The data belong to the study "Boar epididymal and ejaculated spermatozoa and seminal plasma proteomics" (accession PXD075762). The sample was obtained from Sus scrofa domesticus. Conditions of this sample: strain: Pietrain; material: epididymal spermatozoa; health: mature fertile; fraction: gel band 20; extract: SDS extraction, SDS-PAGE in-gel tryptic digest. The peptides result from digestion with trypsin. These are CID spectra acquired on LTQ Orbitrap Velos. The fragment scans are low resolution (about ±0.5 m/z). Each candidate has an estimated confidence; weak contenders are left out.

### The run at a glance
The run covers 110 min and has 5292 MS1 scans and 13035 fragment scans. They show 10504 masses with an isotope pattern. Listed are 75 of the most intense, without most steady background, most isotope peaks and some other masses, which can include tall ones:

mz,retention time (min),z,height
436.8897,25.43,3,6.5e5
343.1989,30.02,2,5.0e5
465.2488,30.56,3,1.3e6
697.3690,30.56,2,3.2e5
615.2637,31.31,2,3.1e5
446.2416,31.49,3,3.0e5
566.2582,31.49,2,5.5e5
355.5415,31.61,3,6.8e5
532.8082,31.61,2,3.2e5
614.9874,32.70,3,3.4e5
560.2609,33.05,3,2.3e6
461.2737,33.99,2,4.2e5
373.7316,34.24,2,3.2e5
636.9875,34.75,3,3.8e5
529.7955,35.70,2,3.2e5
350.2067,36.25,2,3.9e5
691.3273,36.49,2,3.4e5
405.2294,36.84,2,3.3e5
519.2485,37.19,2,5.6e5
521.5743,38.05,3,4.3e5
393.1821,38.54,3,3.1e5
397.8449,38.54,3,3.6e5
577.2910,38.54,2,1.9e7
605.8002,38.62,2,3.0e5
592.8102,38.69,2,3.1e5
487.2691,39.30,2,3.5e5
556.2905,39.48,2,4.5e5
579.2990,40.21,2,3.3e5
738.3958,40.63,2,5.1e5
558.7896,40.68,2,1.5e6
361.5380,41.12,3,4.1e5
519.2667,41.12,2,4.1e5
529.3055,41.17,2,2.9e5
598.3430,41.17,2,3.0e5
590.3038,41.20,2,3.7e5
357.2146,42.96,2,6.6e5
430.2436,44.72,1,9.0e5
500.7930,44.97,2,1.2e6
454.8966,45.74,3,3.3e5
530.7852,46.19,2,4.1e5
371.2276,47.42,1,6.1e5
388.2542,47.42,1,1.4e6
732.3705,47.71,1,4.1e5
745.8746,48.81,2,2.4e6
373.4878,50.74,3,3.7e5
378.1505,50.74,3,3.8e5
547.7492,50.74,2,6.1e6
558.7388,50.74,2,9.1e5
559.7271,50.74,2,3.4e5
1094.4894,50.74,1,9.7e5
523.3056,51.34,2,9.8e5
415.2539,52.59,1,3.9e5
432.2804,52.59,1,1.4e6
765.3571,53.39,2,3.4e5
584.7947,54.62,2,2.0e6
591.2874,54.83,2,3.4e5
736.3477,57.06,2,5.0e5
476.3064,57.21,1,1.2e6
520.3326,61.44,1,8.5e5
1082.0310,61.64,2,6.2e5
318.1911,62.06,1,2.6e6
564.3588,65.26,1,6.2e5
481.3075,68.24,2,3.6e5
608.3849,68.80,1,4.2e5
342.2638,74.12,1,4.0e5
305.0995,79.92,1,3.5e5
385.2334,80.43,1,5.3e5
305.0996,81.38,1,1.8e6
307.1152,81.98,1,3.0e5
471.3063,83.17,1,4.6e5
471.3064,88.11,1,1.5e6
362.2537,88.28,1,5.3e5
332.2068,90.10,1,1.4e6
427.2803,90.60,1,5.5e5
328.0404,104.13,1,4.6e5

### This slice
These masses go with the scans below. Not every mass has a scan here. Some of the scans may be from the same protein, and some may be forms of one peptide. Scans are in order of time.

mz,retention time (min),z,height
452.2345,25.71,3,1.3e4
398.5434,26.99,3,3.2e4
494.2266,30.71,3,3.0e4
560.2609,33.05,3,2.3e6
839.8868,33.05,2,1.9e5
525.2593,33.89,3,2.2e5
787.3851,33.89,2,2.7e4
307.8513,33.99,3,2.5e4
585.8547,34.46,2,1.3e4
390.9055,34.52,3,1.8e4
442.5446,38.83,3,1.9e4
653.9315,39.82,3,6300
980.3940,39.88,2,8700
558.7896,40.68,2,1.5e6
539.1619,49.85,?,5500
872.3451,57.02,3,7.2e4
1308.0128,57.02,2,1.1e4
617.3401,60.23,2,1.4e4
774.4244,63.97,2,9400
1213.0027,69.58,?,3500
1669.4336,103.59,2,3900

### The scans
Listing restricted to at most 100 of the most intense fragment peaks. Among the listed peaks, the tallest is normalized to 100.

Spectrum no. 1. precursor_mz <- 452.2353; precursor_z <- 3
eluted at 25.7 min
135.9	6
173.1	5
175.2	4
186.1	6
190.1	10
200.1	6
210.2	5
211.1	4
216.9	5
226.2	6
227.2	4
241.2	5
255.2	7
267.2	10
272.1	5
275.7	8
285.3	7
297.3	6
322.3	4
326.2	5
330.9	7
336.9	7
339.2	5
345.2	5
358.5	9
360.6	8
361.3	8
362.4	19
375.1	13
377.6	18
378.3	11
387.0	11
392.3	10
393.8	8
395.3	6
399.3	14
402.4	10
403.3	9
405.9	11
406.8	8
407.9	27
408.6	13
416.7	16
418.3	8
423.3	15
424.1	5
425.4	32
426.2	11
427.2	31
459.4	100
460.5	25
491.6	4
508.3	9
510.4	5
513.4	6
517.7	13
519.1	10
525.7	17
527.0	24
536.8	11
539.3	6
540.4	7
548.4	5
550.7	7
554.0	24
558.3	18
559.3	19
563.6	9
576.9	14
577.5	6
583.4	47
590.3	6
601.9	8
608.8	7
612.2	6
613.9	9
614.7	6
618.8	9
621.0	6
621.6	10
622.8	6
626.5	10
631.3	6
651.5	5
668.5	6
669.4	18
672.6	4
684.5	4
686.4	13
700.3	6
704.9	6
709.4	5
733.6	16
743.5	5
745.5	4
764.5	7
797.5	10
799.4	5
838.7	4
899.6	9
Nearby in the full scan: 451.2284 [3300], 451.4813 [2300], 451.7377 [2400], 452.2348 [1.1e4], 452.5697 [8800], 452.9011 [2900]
Assigned peaks: y1 +R at 175.2, y3 +LG at 345.2, y4 +G at 402.4, y5 +G at 459.4, y6 +V at 558.3, y7 +K at 686.4, y8 +G at 743.5, y10 +GV at 899.6, y11(2+) +H at 519.1, y12(2+) +E at 583.4, b1 +[+42.0106]-M[+15.9949] at 190.1, b5 at 612.2, b6 +G at 669.4, b7 +K at 797.5, b7(2+) at 399.3, y5 M+1 at 460.5
Candidates, best first:
- [+42.0106]-M[+15.9949]EHGVGKVGGLGR: 99%
From: Sepiapterin reductase (SPR, A0A480ZCU6)

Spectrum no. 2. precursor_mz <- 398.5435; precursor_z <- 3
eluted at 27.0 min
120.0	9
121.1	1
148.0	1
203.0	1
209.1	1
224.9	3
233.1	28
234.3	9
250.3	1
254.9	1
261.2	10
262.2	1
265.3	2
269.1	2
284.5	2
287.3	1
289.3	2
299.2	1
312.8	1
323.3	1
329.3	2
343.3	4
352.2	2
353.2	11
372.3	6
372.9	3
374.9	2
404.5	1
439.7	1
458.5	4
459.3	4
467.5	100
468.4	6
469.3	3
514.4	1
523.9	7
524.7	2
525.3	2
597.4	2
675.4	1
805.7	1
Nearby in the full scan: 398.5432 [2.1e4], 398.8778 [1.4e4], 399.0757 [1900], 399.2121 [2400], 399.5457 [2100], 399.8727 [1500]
Assigned peaks: y8(2+) at 467.5, b2 +[+42.0106]-M[+15.9949]A at 261.2, b9(2+) at 524.7, y8-H2O(2+) at 458.5, b3-NH3 at 372.3, a2 at 233.1
Candidates, best first:
- [+42.0106]-M[+15.9949]AQHAHSILK: 25%
From: Vomeronasal type-1 receptor (A0A8D1VS45), if the peptide is right

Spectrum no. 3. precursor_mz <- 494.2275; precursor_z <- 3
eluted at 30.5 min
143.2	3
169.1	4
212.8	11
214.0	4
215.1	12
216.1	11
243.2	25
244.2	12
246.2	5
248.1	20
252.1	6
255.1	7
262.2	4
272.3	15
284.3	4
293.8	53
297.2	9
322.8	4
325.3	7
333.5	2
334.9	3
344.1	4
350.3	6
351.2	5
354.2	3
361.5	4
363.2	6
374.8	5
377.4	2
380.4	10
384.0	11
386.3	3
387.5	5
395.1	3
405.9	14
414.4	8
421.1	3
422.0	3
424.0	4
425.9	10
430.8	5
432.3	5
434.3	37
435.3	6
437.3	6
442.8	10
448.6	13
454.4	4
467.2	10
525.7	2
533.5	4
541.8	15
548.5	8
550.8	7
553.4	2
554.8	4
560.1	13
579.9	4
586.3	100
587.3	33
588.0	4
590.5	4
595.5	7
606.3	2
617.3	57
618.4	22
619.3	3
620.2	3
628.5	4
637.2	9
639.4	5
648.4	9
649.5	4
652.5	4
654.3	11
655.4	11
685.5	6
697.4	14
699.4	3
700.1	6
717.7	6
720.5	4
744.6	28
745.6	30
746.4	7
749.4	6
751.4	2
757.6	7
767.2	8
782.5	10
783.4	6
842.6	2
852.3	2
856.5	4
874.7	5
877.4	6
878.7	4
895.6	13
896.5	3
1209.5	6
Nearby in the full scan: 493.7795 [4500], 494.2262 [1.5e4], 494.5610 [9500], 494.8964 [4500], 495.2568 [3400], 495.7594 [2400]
Assigned peaks: y2 +PR at 272.3, y3 +C[+57.0215] at 432.3, y5 +PG at 586.3, y5(2+) at 293.8, y6 +L at 699.4, y6(2+) at 350.3, y9(2+) +QYK at 560.1, y10(2+) +D at 617.3, y11(2+) +C[+57.0215] at 697.4, b2 +SC[+57.0215] at 248.1, b3 +D at 363.2, b5 +QY at 654.3, b6 +K at 782.5, b7 +L at 895.6, b7(2+) at 448.6, b10 +PGC[+57.0215] at 1209.5, b5-NH3 at 637.2, y5 M+1 at 587.3, b6 M+1 at 783.4, b7 M+1 at 896.5
Candidates, best first:
- SC[+57.0215]DQYKLPGC[+57.0215]PR: 99%
From: Serine protease inhibitor Kazal-type 1 (SPINK2, A0A4X1TSF7)

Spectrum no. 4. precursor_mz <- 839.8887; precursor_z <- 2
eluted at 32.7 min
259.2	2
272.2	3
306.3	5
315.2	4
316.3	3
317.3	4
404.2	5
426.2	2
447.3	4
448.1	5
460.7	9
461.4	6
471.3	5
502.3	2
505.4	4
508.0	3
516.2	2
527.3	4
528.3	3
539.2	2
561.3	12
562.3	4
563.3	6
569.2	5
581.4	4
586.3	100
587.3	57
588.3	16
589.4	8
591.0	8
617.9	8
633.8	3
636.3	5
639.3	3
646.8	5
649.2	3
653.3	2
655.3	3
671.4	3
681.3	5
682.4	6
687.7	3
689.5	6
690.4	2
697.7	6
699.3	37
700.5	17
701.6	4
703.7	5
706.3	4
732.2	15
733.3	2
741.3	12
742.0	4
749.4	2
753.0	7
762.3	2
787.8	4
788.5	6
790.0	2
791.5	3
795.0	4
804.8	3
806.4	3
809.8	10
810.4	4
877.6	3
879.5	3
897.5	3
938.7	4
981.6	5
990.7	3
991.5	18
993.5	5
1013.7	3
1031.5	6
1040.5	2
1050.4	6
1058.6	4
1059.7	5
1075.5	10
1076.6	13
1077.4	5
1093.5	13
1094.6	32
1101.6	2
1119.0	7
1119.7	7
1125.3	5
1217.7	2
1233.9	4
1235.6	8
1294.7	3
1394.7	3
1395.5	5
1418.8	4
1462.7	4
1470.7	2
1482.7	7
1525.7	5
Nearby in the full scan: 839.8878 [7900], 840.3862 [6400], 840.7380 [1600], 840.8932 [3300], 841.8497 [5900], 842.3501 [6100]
Against scan 3, this peptide measures about 198.10 Da heavier. Shared peaks include scan 3's y2, y5 and y6. Moved by the same mass: scan 3's b3 to 561.3 (b5 here), b7 to 1093.5 (b9 here).
Assigned peaks: y2 +PR at 272.2, y5 +PGC[+57.0215] at 586.3, y6 +L at 699.3, b5 at 561.3, b9 at 1093.5, y4-H2O at 471.3, y6-H2O at 681.3, y6-NH3 at 682.4, y7-NH3 at 810.4, y9-NH3 at 1101.6, y12-H2O at 1462.7, b9-H2O at 1075.5, b9-NH3 at 1076.6, b5 M+1 at 562.3, y6 M+1 at 700.5
Candidates, best first:
- TPSC[+57.0215]DQYKLPGC[+57.0215]PR: 99%
From: Serine protease inhibitor Kazal-type 1 (SPINK2, A0A4X1TSF7)

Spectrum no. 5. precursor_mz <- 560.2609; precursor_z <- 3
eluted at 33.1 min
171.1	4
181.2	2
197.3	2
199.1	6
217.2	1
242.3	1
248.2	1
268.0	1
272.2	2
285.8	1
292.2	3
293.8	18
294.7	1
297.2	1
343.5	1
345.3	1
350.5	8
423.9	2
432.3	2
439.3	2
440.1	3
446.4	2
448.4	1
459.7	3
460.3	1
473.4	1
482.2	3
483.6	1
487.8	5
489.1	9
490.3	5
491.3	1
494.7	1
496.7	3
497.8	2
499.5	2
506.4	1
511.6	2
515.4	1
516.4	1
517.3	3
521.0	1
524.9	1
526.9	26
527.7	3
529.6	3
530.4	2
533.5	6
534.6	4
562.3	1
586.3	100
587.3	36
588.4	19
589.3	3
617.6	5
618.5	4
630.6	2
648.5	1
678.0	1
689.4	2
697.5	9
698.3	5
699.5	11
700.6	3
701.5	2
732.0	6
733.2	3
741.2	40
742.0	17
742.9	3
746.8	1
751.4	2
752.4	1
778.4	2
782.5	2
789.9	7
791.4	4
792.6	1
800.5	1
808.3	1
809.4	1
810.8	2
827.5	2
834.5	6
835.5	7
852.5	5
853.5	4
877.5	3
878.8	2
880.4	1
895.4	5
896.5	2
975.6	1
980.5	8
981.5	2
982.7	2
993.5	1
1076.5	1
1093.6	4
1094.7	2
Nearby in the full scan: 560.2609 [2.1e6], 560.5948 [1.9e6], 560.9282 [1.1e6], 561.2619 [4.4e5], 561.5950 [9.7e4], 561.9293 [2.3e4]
The same neutral mass as scan 4, at another charge and at about the same time. Recurring here: scan 4's b9, y2, y5 and y6.
Assigned peaks: y2 +PR at 272.2, y3 +C[+57.0215] at 432.3, y4 +G at 489.1, y5 +P at 586.3, y5(2+) at 293.8, y6 +L at 699.5, y6(2+) at 350.5, y10(2+) at 617.6, y11(2+) +C[+57.0215] at 697.5, y12(2+) +S at 741.2, y13(3+) +P at 526.9, b2 +TP at 199.1, b6 at 689.4, b7 +Y at 852.5, b8 +K at 980.5, b9 +L at 1093.6, a2 at 171.1, y5 M+1 at 587.3, y6 M+1 at 700.6, b8 M+1 at 981.5, b9 M+1 at 1094.7
Candidates, best first:
- TPSC[+57.0215]DQYKLPGC[+57.0215]PR: 99%
From: Serine protease inhibitor Kazal-type 1 (SPINK2, A0A4X1TSF7)

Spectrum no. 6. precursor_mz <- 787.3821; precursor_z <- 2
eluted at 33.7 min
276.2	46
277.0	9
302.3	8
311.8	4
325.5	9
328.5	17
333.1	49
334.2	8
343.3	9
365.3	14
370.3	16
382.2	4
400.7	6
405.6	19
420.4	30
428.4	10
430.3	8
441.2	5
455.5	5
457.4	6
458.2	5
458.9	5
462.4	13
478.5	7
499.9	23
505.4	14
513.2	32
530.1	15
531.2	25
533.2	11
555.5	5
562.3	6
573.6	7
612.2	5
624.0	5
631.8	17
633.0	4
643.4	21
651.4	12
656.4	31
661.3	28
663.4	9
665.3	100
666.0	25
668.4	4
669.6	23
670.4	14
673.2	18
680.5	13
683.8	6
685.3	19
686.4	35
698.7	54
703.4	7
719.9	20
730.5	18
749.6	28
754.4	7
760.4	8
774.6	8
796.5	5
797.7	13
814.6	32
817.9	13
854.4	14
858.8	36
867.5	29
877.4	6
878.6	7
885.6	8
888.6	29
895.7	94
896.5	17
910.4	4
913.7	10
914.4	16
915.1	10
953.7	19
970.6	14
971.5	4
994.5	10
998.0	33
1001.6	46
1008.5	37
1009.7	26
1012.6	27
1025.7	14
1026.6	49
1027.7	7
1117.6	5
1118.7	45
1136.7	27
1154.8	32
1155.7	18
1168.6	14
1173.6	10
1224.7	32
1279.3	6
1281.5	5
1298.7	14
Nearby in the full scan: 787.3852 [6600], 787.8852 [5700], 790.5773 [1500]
Assigned peaks: y2 +PC[+57.0215] at 276.2, y3 +G at 333.1, y4 +S at 420.4, y6 +IQ at 661.3, y7 +V at 760.4, y8 +K at 888.6, y9 +I at 1001.6, y12(2+) +GRD at 665.3, b3 +EDG at 302.3, b5 +RD at 573.6, b6 +I at 686.4, b7 +K at 814.6, b8 +V at 913.7, b9 +I at 1026.6, b10 +Q at 1154.8, b12 +SG at 1298.7, b13(2+) +P at 698.7, y6-H2O at 643.4, b4-NH3 at 441.2, b5-H2O at 555.5, b6-H2O at 668.4, b7-H2O at 796.5, b8-H2O at 895.7, b9-NH3 at 1009.7, b10-H2O at 1136.7, b11-NH3 at 1224.7, a4 at 430.3, b9 M+1 at 1027.7, b10 M+1 at 1155.7
Candidates, best first:
- EDGRDIKVIQSGPC[+57.0215]: 99%
From: Serine protease inhibitor Kazal-type 1 (SPINK2, A0A4X1TSF7)

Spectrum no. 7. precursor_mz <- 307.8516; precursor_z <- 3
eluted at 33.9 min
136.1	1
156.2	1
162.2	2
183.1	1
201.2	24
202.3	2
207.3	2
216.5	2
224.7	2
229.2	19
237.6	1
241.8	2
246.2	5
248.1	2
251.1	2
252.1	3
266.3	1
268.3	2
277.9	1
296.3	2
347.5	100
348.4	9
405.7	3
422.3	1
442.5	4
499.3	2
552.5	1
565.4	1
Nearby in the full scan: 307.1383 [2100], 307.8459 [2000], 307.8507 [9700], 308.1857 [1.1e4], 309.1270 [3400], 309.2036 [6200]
Assigned peaks: a2 at 201.2, y2 or b2 at 229.2, y6(2+) or b6(2+) at 347.5
Candidates, best first:
- DILLTHIP: 75%
From: Large ribosomal subunit protein eL19 (A0A8D0WES3), if the peptide is right

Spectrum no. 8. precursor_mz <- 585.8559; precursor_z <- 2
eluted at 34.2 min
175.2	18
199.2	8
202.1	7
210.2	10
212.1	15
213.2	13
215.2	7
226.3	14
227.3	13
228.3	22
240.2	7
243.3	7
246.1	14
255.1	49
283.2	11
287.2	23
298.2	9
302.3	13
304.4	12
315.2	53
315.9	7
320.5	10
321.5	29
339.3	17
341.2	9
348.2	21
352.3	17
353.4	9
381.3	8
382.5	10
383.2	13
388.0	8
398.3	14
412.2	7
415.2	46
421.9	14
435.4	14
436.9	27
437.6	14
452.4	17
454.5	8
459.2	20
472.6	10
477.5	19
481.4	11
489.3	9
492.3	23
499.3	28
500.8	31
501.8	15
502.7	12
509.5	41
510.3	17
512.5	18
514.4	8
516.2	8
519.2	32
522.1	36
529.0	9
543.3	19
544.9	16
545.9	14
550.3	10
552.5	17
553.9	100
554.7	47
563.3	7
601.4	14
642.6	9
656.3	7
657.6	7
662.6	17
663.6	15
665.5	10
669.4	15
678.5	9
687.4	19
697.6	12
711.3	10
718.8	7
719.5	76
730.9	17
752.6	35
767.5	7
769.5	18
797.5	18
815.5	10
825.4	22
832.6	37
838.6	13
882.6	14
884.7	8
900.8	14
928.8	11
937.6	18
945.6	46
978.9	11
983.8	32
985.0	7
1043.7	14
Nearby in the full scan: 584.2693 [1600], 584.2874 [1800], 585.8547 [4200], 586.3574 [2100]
Assigned peaks: y1 +R at 175.2, y4 +LM[+15.9949]Q at 563.3, y5 +V at 662.6, y6 +G at 719.5, y7 +I at 832.6, y8 +I at 945.6, y9(2+) +P at 522.1, b2 +KP at 226.3, b3 +I at 339.3, b4 +I at 452.4, b5 +G at 509.5, b4-NH3 at 435.4, b5 M+1 at 510.3
Candidates, best first:
- KPIIGVLM[+15.9949]QR: 99%
From: folate gamma-glutamyl hydrolase (A0A480PM73)

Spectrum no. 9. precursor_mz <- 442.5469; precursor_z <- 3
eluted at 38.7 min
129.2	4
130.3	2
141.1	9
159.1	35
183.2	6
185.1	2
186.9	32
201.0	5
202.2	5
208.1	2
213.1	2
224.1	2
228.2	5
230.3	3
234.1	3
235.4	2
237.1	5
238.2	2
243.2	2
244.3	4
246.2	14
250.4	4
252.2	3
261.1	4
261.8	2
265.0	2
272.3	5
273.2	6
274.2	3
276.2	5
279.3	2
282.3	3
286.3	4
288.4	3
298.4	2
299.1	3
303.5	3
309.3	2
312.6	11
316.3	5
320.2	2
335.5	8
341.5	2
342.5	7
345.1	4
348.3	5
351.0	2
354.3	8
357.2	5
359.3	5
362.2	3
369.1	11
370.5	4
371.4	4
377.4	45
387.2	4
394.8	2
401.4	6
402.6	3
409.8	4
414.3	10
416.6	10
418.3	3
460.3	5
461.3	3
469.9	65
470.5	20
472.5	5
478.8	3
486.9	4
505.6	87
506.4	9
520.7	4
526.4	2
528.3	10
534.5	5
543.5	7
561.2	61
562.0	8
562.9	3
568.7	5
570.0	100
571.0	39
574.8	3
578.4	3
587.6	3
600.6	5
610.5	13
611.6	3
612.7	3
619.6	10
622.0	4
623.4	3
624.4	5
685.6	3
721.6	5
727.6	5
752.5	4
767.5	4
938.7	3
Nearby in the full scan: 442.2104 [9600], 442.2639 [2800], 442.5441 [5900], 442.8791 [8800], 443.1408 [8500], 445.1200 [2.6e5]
Assigned peaks: no assignments
Candidates, best first: none found

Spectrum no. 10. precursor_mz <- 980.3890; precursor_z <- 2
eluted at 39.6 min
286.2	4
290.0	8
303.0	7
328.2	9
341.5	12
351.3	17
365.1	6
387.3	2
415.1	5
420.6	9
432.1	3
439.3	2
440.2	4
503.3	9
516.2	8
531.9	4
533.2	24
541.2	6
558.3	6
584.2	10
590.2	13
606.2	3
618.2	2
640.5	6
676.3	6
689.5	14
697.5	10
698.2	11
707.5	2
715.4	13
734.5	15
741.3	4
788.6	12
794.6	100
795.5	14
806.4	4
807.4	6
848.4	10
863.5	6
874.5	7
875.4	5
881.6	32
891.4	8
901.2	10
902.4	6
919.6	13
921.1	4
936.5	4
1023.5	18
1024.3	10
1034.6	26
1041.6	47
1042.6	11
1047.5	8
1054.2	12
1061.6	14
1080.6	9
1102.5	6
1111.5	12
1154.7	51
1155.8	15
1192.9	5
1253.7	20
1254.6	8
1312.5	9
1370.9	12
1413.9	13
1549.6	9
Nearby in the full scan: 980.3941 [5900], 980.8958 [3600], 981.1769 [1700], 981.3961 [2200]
Assigned peaks: y5 at 640.5, y6 +G at 697.5, y7 +P at 794.6, y8 +S at 881.6, y9 +C[+57.0215] at 1041.6, y10 +I at 1154.7, y11 +V at 1253.7, y12 +C[+57.0215] at 1413.9, b3 +C[+57.0215]PE at 387.3, b6 +C[+57.0215]C[+57.0215]V at 806.4, b7 +I at 919.6, y8-H2O at 863.5, b5-H2O at 689.5, b6-H2O at 788.6, b8-H2O at 1061.6, a7 at 891.4, y7 M+1 at 795.5, y9 M+1 at 1042.6, y10 M+1 at 1155.8, y11 M+1 at 1254.6
Candidates, best first:
- C[+57.0215]PEC[+57.0215]C[+57.0215]VIC[+57.0215]SPGTYNSR: 90%
From: Zona pellucida-binding protein 1 (ZPBP, Q29108)

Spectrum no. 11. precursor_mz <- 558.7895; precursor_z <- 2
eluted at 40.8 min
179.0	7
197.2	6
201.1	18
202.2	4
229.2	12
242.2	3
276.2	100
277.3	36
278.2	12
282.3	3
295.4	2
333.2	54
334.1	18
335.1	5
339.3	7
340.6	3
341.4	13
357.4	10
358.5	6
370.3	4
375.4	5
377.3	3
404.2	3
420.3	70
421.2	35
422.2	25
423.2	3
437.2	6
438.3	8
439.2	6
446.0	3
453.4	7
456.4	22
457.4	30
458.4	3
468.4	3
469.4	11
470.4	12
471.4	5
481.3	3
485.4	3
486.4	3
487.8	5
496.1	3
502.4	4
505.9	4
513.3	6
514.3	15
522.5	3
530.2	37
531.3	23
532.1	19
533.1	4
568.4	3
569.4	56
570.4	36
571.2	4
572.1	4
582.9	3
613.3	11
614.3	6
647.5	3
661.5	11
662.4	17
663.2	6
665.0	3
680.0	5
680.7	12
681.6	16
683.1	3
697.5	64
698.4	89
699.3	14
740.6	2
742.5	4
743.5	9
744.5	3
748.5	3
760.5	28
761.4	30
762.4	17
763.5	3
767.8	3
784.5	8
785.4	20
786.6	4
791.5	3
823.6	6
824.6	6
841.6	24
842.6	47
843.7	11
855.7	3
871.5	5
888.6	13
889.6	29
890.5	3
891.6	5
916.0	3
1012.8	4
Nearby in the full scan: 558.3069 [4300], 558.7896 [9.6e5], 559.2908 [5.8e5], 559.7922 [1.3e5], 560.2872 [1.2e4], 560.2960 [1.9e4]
Against scan 6, the neutral mass is about 457.19 Da lighter. Shared peaks include scan 6's y2, y3, y4, y6, y7 and y8. Moved by the same mass: scan 6's b6 to 229.2 (b2 here), b7 to 357.4 (b3 here), b8 to 456.4 (b4 here), b9 to 569.4 (b5 here), b10 to 697.5 (b6 here).
Assigned peaks: y1 +C[+57.0215] at 179.0, y2 +P at 276.2, y3 +G at 333.2, y4 +S at 420.3, y6 +IQ at 661.5, y7 +V at 760.5, y8 +K at 888.6, b2 +DI at 229.2, b3 +K at 357.4, b4 +V at 456.4, b5 +I at 569.4, b6 +Q at 697.5, b7 +S at 784.5, b8 +G at 841.6, y7-H2O at 742.5, y8-NH3 at 871.5, b3-H2O at 339.3, b4-H2O at 438.3, b8-H2O at 823.6, b8-NH3 at 824.6, a2 at 201.1
Candidates, best first:
- DIKVIQSGPC[+57.0215]: 99%
From: Serine protease inhibitor Kazal-type 1 (SPINK2, A0A4X1TSF7)

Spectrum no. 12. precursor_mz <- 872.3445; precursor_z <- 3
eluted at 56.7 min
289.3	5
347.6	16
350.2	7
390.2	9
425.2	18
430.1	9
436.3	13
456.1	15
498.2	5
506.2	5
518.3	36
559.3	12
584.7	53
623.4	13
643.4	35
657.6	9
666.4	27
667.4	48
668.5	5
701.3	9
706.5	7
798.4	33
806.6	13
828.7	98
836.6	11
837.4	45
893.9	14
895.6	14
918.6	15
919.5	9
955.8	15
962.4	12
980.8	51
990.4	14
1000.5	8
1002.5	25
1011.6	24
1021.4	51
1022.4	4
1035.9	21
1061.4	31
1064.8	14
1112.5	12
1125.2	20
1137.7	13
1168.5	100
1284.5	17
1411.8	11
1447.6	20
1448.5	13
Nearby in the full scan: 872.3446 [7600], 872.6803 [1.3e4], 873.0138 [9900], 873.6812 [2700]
Assigned peaks: y6 at 828.7, y9 +PNE at 1168.5, y9(2+) at 584.7, y10(2+) +Y at 666.4, y16(2+) at 955.8, b3 +DFS at 350.2, b6 +PVC[+57.0215] at 706.5, b10 at 1112.5, b12 +AT at 1284.5, b13 +Y at 1447.6, y3-H2O at 436.3, a5 at 518.3, b13 M+1 at 1448.5
Candidates, best first:
- DFSPVC[+57.0215]GSDM[+15.9949]ATYPNEC[+57.0215]TLC[+57.0215]M[+15.9949]K: 90%
From: Serine protease inhibitor Kazal-type 1 (SPINK2, A0A4X1TSF7)

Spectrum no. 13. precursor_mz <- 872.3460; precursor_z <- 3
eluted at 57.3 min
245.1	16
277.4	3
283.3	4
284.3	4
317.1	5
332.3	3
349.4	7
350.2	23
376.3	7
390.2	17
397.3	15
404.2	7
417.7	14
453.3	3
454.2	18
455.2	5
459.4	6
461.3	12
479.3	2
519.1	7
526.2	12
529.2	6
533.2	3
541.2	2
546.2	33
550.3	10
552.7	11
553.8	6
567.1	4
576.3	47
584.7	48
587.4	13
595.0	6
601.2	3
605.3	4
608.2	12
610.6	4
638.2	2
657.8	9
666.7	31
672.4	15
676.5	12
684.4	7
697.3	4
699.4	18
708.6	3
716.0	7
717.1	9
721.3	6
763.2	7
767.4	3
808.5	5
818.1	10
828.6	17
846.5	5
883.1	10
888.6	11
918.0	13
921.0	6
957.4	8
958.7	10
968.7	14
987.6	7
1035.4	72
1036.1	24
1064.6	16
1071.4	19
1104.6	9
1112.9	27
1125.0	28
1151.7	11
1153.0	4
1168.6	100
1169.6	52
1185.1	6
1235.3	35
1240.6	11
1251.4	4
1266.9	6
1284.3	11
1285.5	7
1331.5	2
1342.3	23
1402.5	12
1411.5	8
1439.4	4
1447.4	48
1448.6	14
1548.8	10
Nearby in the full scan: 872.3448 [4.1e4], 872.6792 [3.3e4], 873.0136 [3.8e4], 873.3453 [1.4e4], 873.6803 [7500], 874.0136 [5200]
The same precursor as scan 12. Shared peaks include scan 12's b3, b12, b13, y6, y9, y9(2+) and y10(2+).
Assigned peaks: y3 +C[+57.0215]M[+15.9949]K at 454.2, y4 +L at 567.1, y4(2+) at 284.3, y6 +C[+57.0215]T at 828.6, y7 +E at 957.4, y7(2+) at 479.3, y8 +N at 1071.4, y9 +P at 1168.6, y9(2+) at 584.7, y10 +Y at 1331.5, y10(2+) at 666.7, y11(2+) +T at 717.1, y17(2+) at 1035.4, b3 +DFS at 350.2, b5 +PV at 546.2, b7 +C[+57.0215]G at 763.2, b12 at 1284.3, b13 +Y at 1447.4, b21(2+) at 1235.3, y4-NH3 at 550.3, y15-H2O(2+) at 918.0, b2-H2O at 245.1, y3 M+1 at 455.2, y9 M+1 at 1169.6, b12 M+1 at 1285.5, b13 M+1 at 1448.6
Candidates, best first:
- DFSPVC[+57.0215]GSDM[+15.9949]ATYPNEC[+57.0215]TLC[+57.0215]M[+15.9949]K: 99%
From: Serine protease inhibitor Kazal-type 1 (SPINK2, A0A4X1TSF7)

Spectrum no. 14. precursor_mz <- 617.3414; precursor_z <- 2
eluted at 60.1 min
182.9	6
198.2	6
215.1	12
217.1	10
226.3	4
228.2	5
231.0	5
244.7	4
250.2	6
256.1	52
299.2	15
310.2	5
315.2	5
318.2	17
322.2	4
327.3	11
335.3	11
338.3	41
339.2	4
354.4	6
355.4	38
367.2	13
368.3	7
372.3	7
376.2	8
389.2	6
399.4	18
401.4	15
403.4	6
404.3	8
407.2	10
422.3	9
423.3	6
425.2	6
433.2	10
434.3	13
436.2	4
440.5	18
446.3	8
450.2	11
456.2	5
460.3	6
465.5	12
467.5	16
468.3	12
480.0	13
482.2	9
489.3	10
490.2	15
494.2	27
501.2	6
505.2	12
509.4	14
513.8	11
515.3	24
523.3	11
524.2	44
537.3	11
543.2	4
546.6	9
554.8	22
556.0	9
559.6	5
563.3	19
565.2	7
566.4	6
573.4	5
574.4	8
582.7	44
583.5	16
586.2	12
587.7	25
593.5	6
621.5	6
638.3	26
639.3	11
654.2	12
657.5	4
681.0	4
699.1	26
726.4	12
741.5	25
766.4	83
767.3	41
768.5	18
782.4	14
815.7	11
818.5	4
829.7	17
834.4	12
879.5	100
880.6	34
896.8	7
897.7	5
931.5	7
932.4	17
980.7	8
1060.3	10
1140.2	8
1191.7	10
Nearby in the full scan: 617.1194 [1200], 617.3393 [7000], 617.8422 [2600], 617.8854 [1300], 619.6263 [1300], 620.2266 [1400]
Assigned peaks: y2 +YR at 338.3, y3 +W at 524.2, y4 +N at 638.3, y5 +Q at 766.4, y6 +I at 879.5, y8(2+) +LV at 546.6, b3 +AAL at 256.1, b4 +V at 355.4, b5 +I at 468.3, a3 at 228.2, a4 at 327.3, y4 M+1 at 639.3, y5 M+1 at 767.3, y6 M+1 at 880.6
Candidates, best first:
- AALVIQNWYR: 99%
From: Serine/threonine-protein phosphatase with EF-hands (PPEF1, A0A8D1HS82)

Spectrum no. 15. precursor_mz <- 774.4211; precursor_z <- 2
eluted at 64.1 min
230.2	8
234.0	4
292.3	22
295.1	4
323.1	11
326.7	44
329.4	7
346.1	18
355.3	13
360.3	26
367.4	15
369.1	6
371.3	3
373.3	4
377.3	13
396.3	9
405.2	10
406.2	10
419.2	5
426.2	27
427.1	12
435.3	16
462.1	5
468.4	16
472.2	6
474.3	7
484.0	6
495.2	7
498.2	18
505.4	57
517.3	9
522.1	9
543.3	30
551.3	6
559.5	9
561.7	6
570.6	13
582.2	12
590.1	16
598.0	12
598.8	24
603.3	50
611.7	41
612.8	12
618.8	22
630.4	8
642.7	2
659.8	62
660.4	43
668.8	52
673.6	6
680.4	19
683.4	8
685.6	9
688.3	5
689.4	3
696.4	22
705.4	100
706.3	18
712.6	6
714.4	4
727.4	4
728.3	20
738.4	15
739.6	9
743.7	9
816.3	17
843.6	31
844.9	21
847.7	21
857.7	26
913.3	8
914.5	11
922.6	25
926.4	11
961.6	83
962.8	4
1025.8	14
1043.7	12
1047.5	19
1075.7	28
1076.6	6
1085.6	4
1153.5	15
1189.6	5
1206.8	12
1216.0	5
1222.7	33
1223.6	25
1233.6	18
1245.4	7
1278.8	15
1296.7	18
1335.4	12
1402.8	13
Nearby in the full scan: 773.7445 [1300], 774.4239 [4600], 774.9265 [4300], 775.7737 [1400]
Assigned peaks: y5 at 505.4, y7 +SL at 705.4, y9 +AA at 847.7, y10 +N at 961.6, y11 +N at 1075.7, y12 +F at 1222.7, y12(2+) at 611.7, y13(2+) +L at 668.8, b8 at 843.6, b10 +SL at 1043.7, b5-NH3 at 570.6, b6-H2O at 683.4, b10-H2O at 1025.8, b13-H2O at 1296.7, a5 at 559.5, a6 at 673.6, y7 M+1 at 706.3, y11 M+1 at 1076.6, y12 M+1 at 1223.6
Candidates, best first:
- VLLFNNAASLGDVSK: 99%
From: Sepiapterin reductase (SPR, A0A480ZCU6)

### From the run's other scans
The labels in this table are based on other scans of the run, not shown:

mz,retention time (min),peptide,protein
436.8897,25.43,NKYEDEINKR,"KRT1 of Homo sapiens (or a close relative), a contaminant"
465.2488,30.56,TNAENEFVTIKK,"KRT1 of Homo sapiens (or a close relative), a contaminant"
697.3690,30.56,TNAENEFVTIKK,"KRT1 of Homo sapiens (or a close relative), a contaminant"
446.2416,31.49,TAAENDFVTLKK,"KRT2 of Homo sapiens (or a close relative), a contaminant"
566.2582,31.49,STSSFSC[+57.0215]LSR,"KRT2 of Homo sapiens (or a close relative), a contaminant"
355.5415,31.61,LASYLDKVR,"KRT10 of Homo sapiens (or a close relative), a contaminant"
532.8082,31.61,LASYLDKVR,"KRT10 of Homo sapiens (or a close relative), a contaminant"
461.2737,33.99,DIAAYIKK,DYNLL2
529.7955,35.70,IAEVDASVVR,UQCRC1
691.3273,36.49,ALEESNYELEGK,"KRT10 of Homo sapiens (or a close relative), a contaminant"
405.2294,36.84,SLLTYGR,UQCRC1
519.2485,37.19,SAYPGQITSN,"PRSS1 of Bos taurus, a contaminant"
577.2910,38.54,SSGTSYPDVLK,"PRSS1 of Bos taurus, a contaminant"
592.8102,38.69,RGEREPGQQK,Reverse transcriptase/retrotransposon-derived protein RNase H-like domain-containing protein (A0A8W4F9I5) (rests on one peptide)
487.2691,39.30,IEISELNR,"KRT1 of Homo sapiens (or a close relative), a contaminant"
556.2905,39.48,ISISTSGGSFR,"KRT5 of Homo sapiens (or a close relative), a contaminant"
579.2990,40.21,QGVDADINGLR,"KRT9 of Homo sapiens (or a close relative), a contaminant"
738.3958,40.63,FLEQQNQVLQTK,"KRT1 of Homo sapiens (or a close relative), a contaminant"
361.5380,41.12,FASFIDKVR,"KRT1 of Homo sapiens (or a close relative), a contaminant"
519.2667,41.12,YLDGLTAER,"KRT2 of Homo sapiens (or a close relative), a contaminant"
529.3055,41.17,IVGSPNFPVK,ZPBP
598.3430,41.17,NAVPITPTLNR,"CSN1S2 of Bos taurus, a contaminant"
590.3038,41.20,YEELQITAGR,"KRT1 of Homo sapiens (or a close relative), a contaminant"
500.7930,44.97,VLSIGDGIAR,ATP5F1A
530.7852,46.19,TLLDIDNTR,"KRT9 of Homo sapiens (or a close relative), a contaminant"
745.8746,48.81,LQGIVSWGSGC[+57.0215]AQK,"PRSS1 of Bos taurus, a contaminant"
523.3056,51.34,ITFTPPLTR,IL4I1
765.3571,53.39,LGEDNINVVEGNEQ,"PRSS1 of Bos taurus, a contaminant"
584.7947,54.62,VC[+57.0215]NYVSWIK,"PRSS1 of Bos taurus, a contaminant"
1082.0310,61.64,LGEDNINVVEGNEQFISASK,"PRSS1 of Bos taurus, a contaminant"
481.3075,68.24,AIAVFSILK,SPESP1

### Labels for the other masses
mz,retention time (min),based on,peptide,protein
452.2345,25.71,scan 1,[+42.0106]-M[+15.9949]EHGVGKVGGLGR,SPR
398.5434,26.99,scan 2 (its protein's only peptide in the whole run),[+42.0106]-M[+15.9949]AQHAHSILK (only a guess),"Vomeronasal type-1 receptor (A0A8D1VS45), if the peptide is right (rests on one peptide)"
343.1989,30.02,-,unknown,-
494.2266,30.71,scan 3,SC[+57.0215]DQYKLPGC[+57.0215]PR,SPINK2
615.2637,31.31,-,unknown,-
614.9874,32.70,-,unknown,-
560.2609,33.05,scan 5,TPSC[+57.0215]DQYKLPGC[+57.0215]PR,SPINK2
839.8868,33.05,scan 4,TPSC[+57.0215]DQYKLPGC[+57.0215]PR,SPINK2
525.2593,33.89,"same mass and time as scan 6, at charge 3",EDGRDIKVIQSGPC[+57.0215],SPINK2
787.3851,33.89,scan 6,EDGRDIKVIQSGPC[+57.0215],SPINK2
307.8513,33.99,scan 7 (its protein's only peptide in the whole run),DILLTHIP (uncertain),"Large ribosomal subunit protein eL19 (A0A8D0WES3), if the peptide is right (rests on one peptide)"
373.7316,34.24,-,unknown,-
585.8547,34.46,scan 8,KPIIGVLM[+15.9949]QR,folate gamma-glutamyl hydrolase (A0A480PM73)
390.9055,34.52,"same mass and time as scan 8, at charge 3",KPIIGVLM[+15.9949]QR,folate gamma-glutamyl hydrolase (A0A480PM73)
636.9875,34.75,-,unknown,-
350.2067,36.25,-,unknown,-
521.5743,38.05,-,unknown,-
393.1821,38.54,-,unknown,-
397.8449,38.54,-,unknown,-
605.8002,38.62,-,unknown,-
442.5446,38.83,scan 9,unknown,-
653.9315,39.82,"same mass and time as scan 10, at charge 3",C[+57.0215]PEC[+57.0215]C[+57.0215]VIC[+57.0215]SPGTYNSR,ZPBP
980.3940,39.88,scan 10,C[+57.0215]PEC[+57.0215]C[+57.0215]VIC[+57.0215]SPGTYNSR,ZPBP
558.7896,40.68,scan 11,DIKVIQSGPC[+57.0215],SPINK2
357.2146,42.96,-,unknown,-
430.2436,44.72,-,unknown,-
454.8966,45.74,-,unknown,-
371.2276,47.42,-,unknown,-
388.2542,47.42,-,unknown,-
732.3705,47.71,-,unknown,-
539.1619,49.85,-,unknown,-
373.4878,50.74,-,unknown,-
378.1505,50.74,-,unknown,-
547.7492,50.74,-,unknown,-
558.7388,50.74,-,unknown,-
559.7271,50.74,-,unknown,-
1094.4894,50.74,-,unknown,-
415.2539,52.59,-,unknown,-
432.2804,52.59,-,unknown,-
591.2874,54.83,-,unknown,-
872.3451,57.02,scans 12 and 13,DFSPVC[+57.0215]GSDM[+15.9949]ATYPNEC[+57.0215]TLC[+57.0215]M[+15.9949]K,SPINK2
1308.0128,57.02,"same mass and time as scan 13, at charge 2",DFSPVC[+57.0215]GSDM[+15.9949]ATYPNEC[+57.0215]TLC[+57.0215]M[+15.9949]K,SPINK2
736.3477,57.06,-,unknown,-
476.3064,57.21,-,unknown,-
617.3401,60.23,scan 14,AALVIQNWYR,PPEF1
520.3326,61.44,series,"probably a PEG-type polymer or detergent, one of a series with steps of C2H4O",-
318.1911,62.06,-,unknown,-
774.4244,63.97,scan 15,VLLFNNAASLGDVSK,SPR
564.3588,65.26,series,"probably a PEG-type polymer or detergent, one of a series with steps of C2H4O",-
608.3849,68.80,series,"probably a PEG-type polymer or detergent, one of a series with steps of C2H4O",-
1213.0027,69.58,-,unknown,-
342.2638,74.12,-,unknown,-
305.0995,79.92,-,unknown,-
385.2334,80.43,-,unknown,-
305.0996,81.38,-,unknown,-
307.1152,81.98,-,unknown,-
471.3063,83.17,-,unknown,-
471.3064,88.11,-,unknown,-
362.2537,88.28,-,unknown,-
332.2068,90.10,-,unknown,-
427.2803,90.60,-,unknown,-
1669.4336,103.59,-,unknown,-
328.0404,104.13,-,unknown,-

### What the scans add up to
- Scans 1 and 15: 2 peptides of Sepiapterin reductase (SPR, A0A480ZCU6). These scans cover residues 1-13 and 101-115 of its 266 residues.
- Scans 3, 4, 5, 6, 11, 12 and 13: 5 peptides of Serine protease inhibitor Kazal-type 1 (SPINK2, A0A4X1TSF7). These scans cover residues 34-69 and 72-85 of its 85 residues.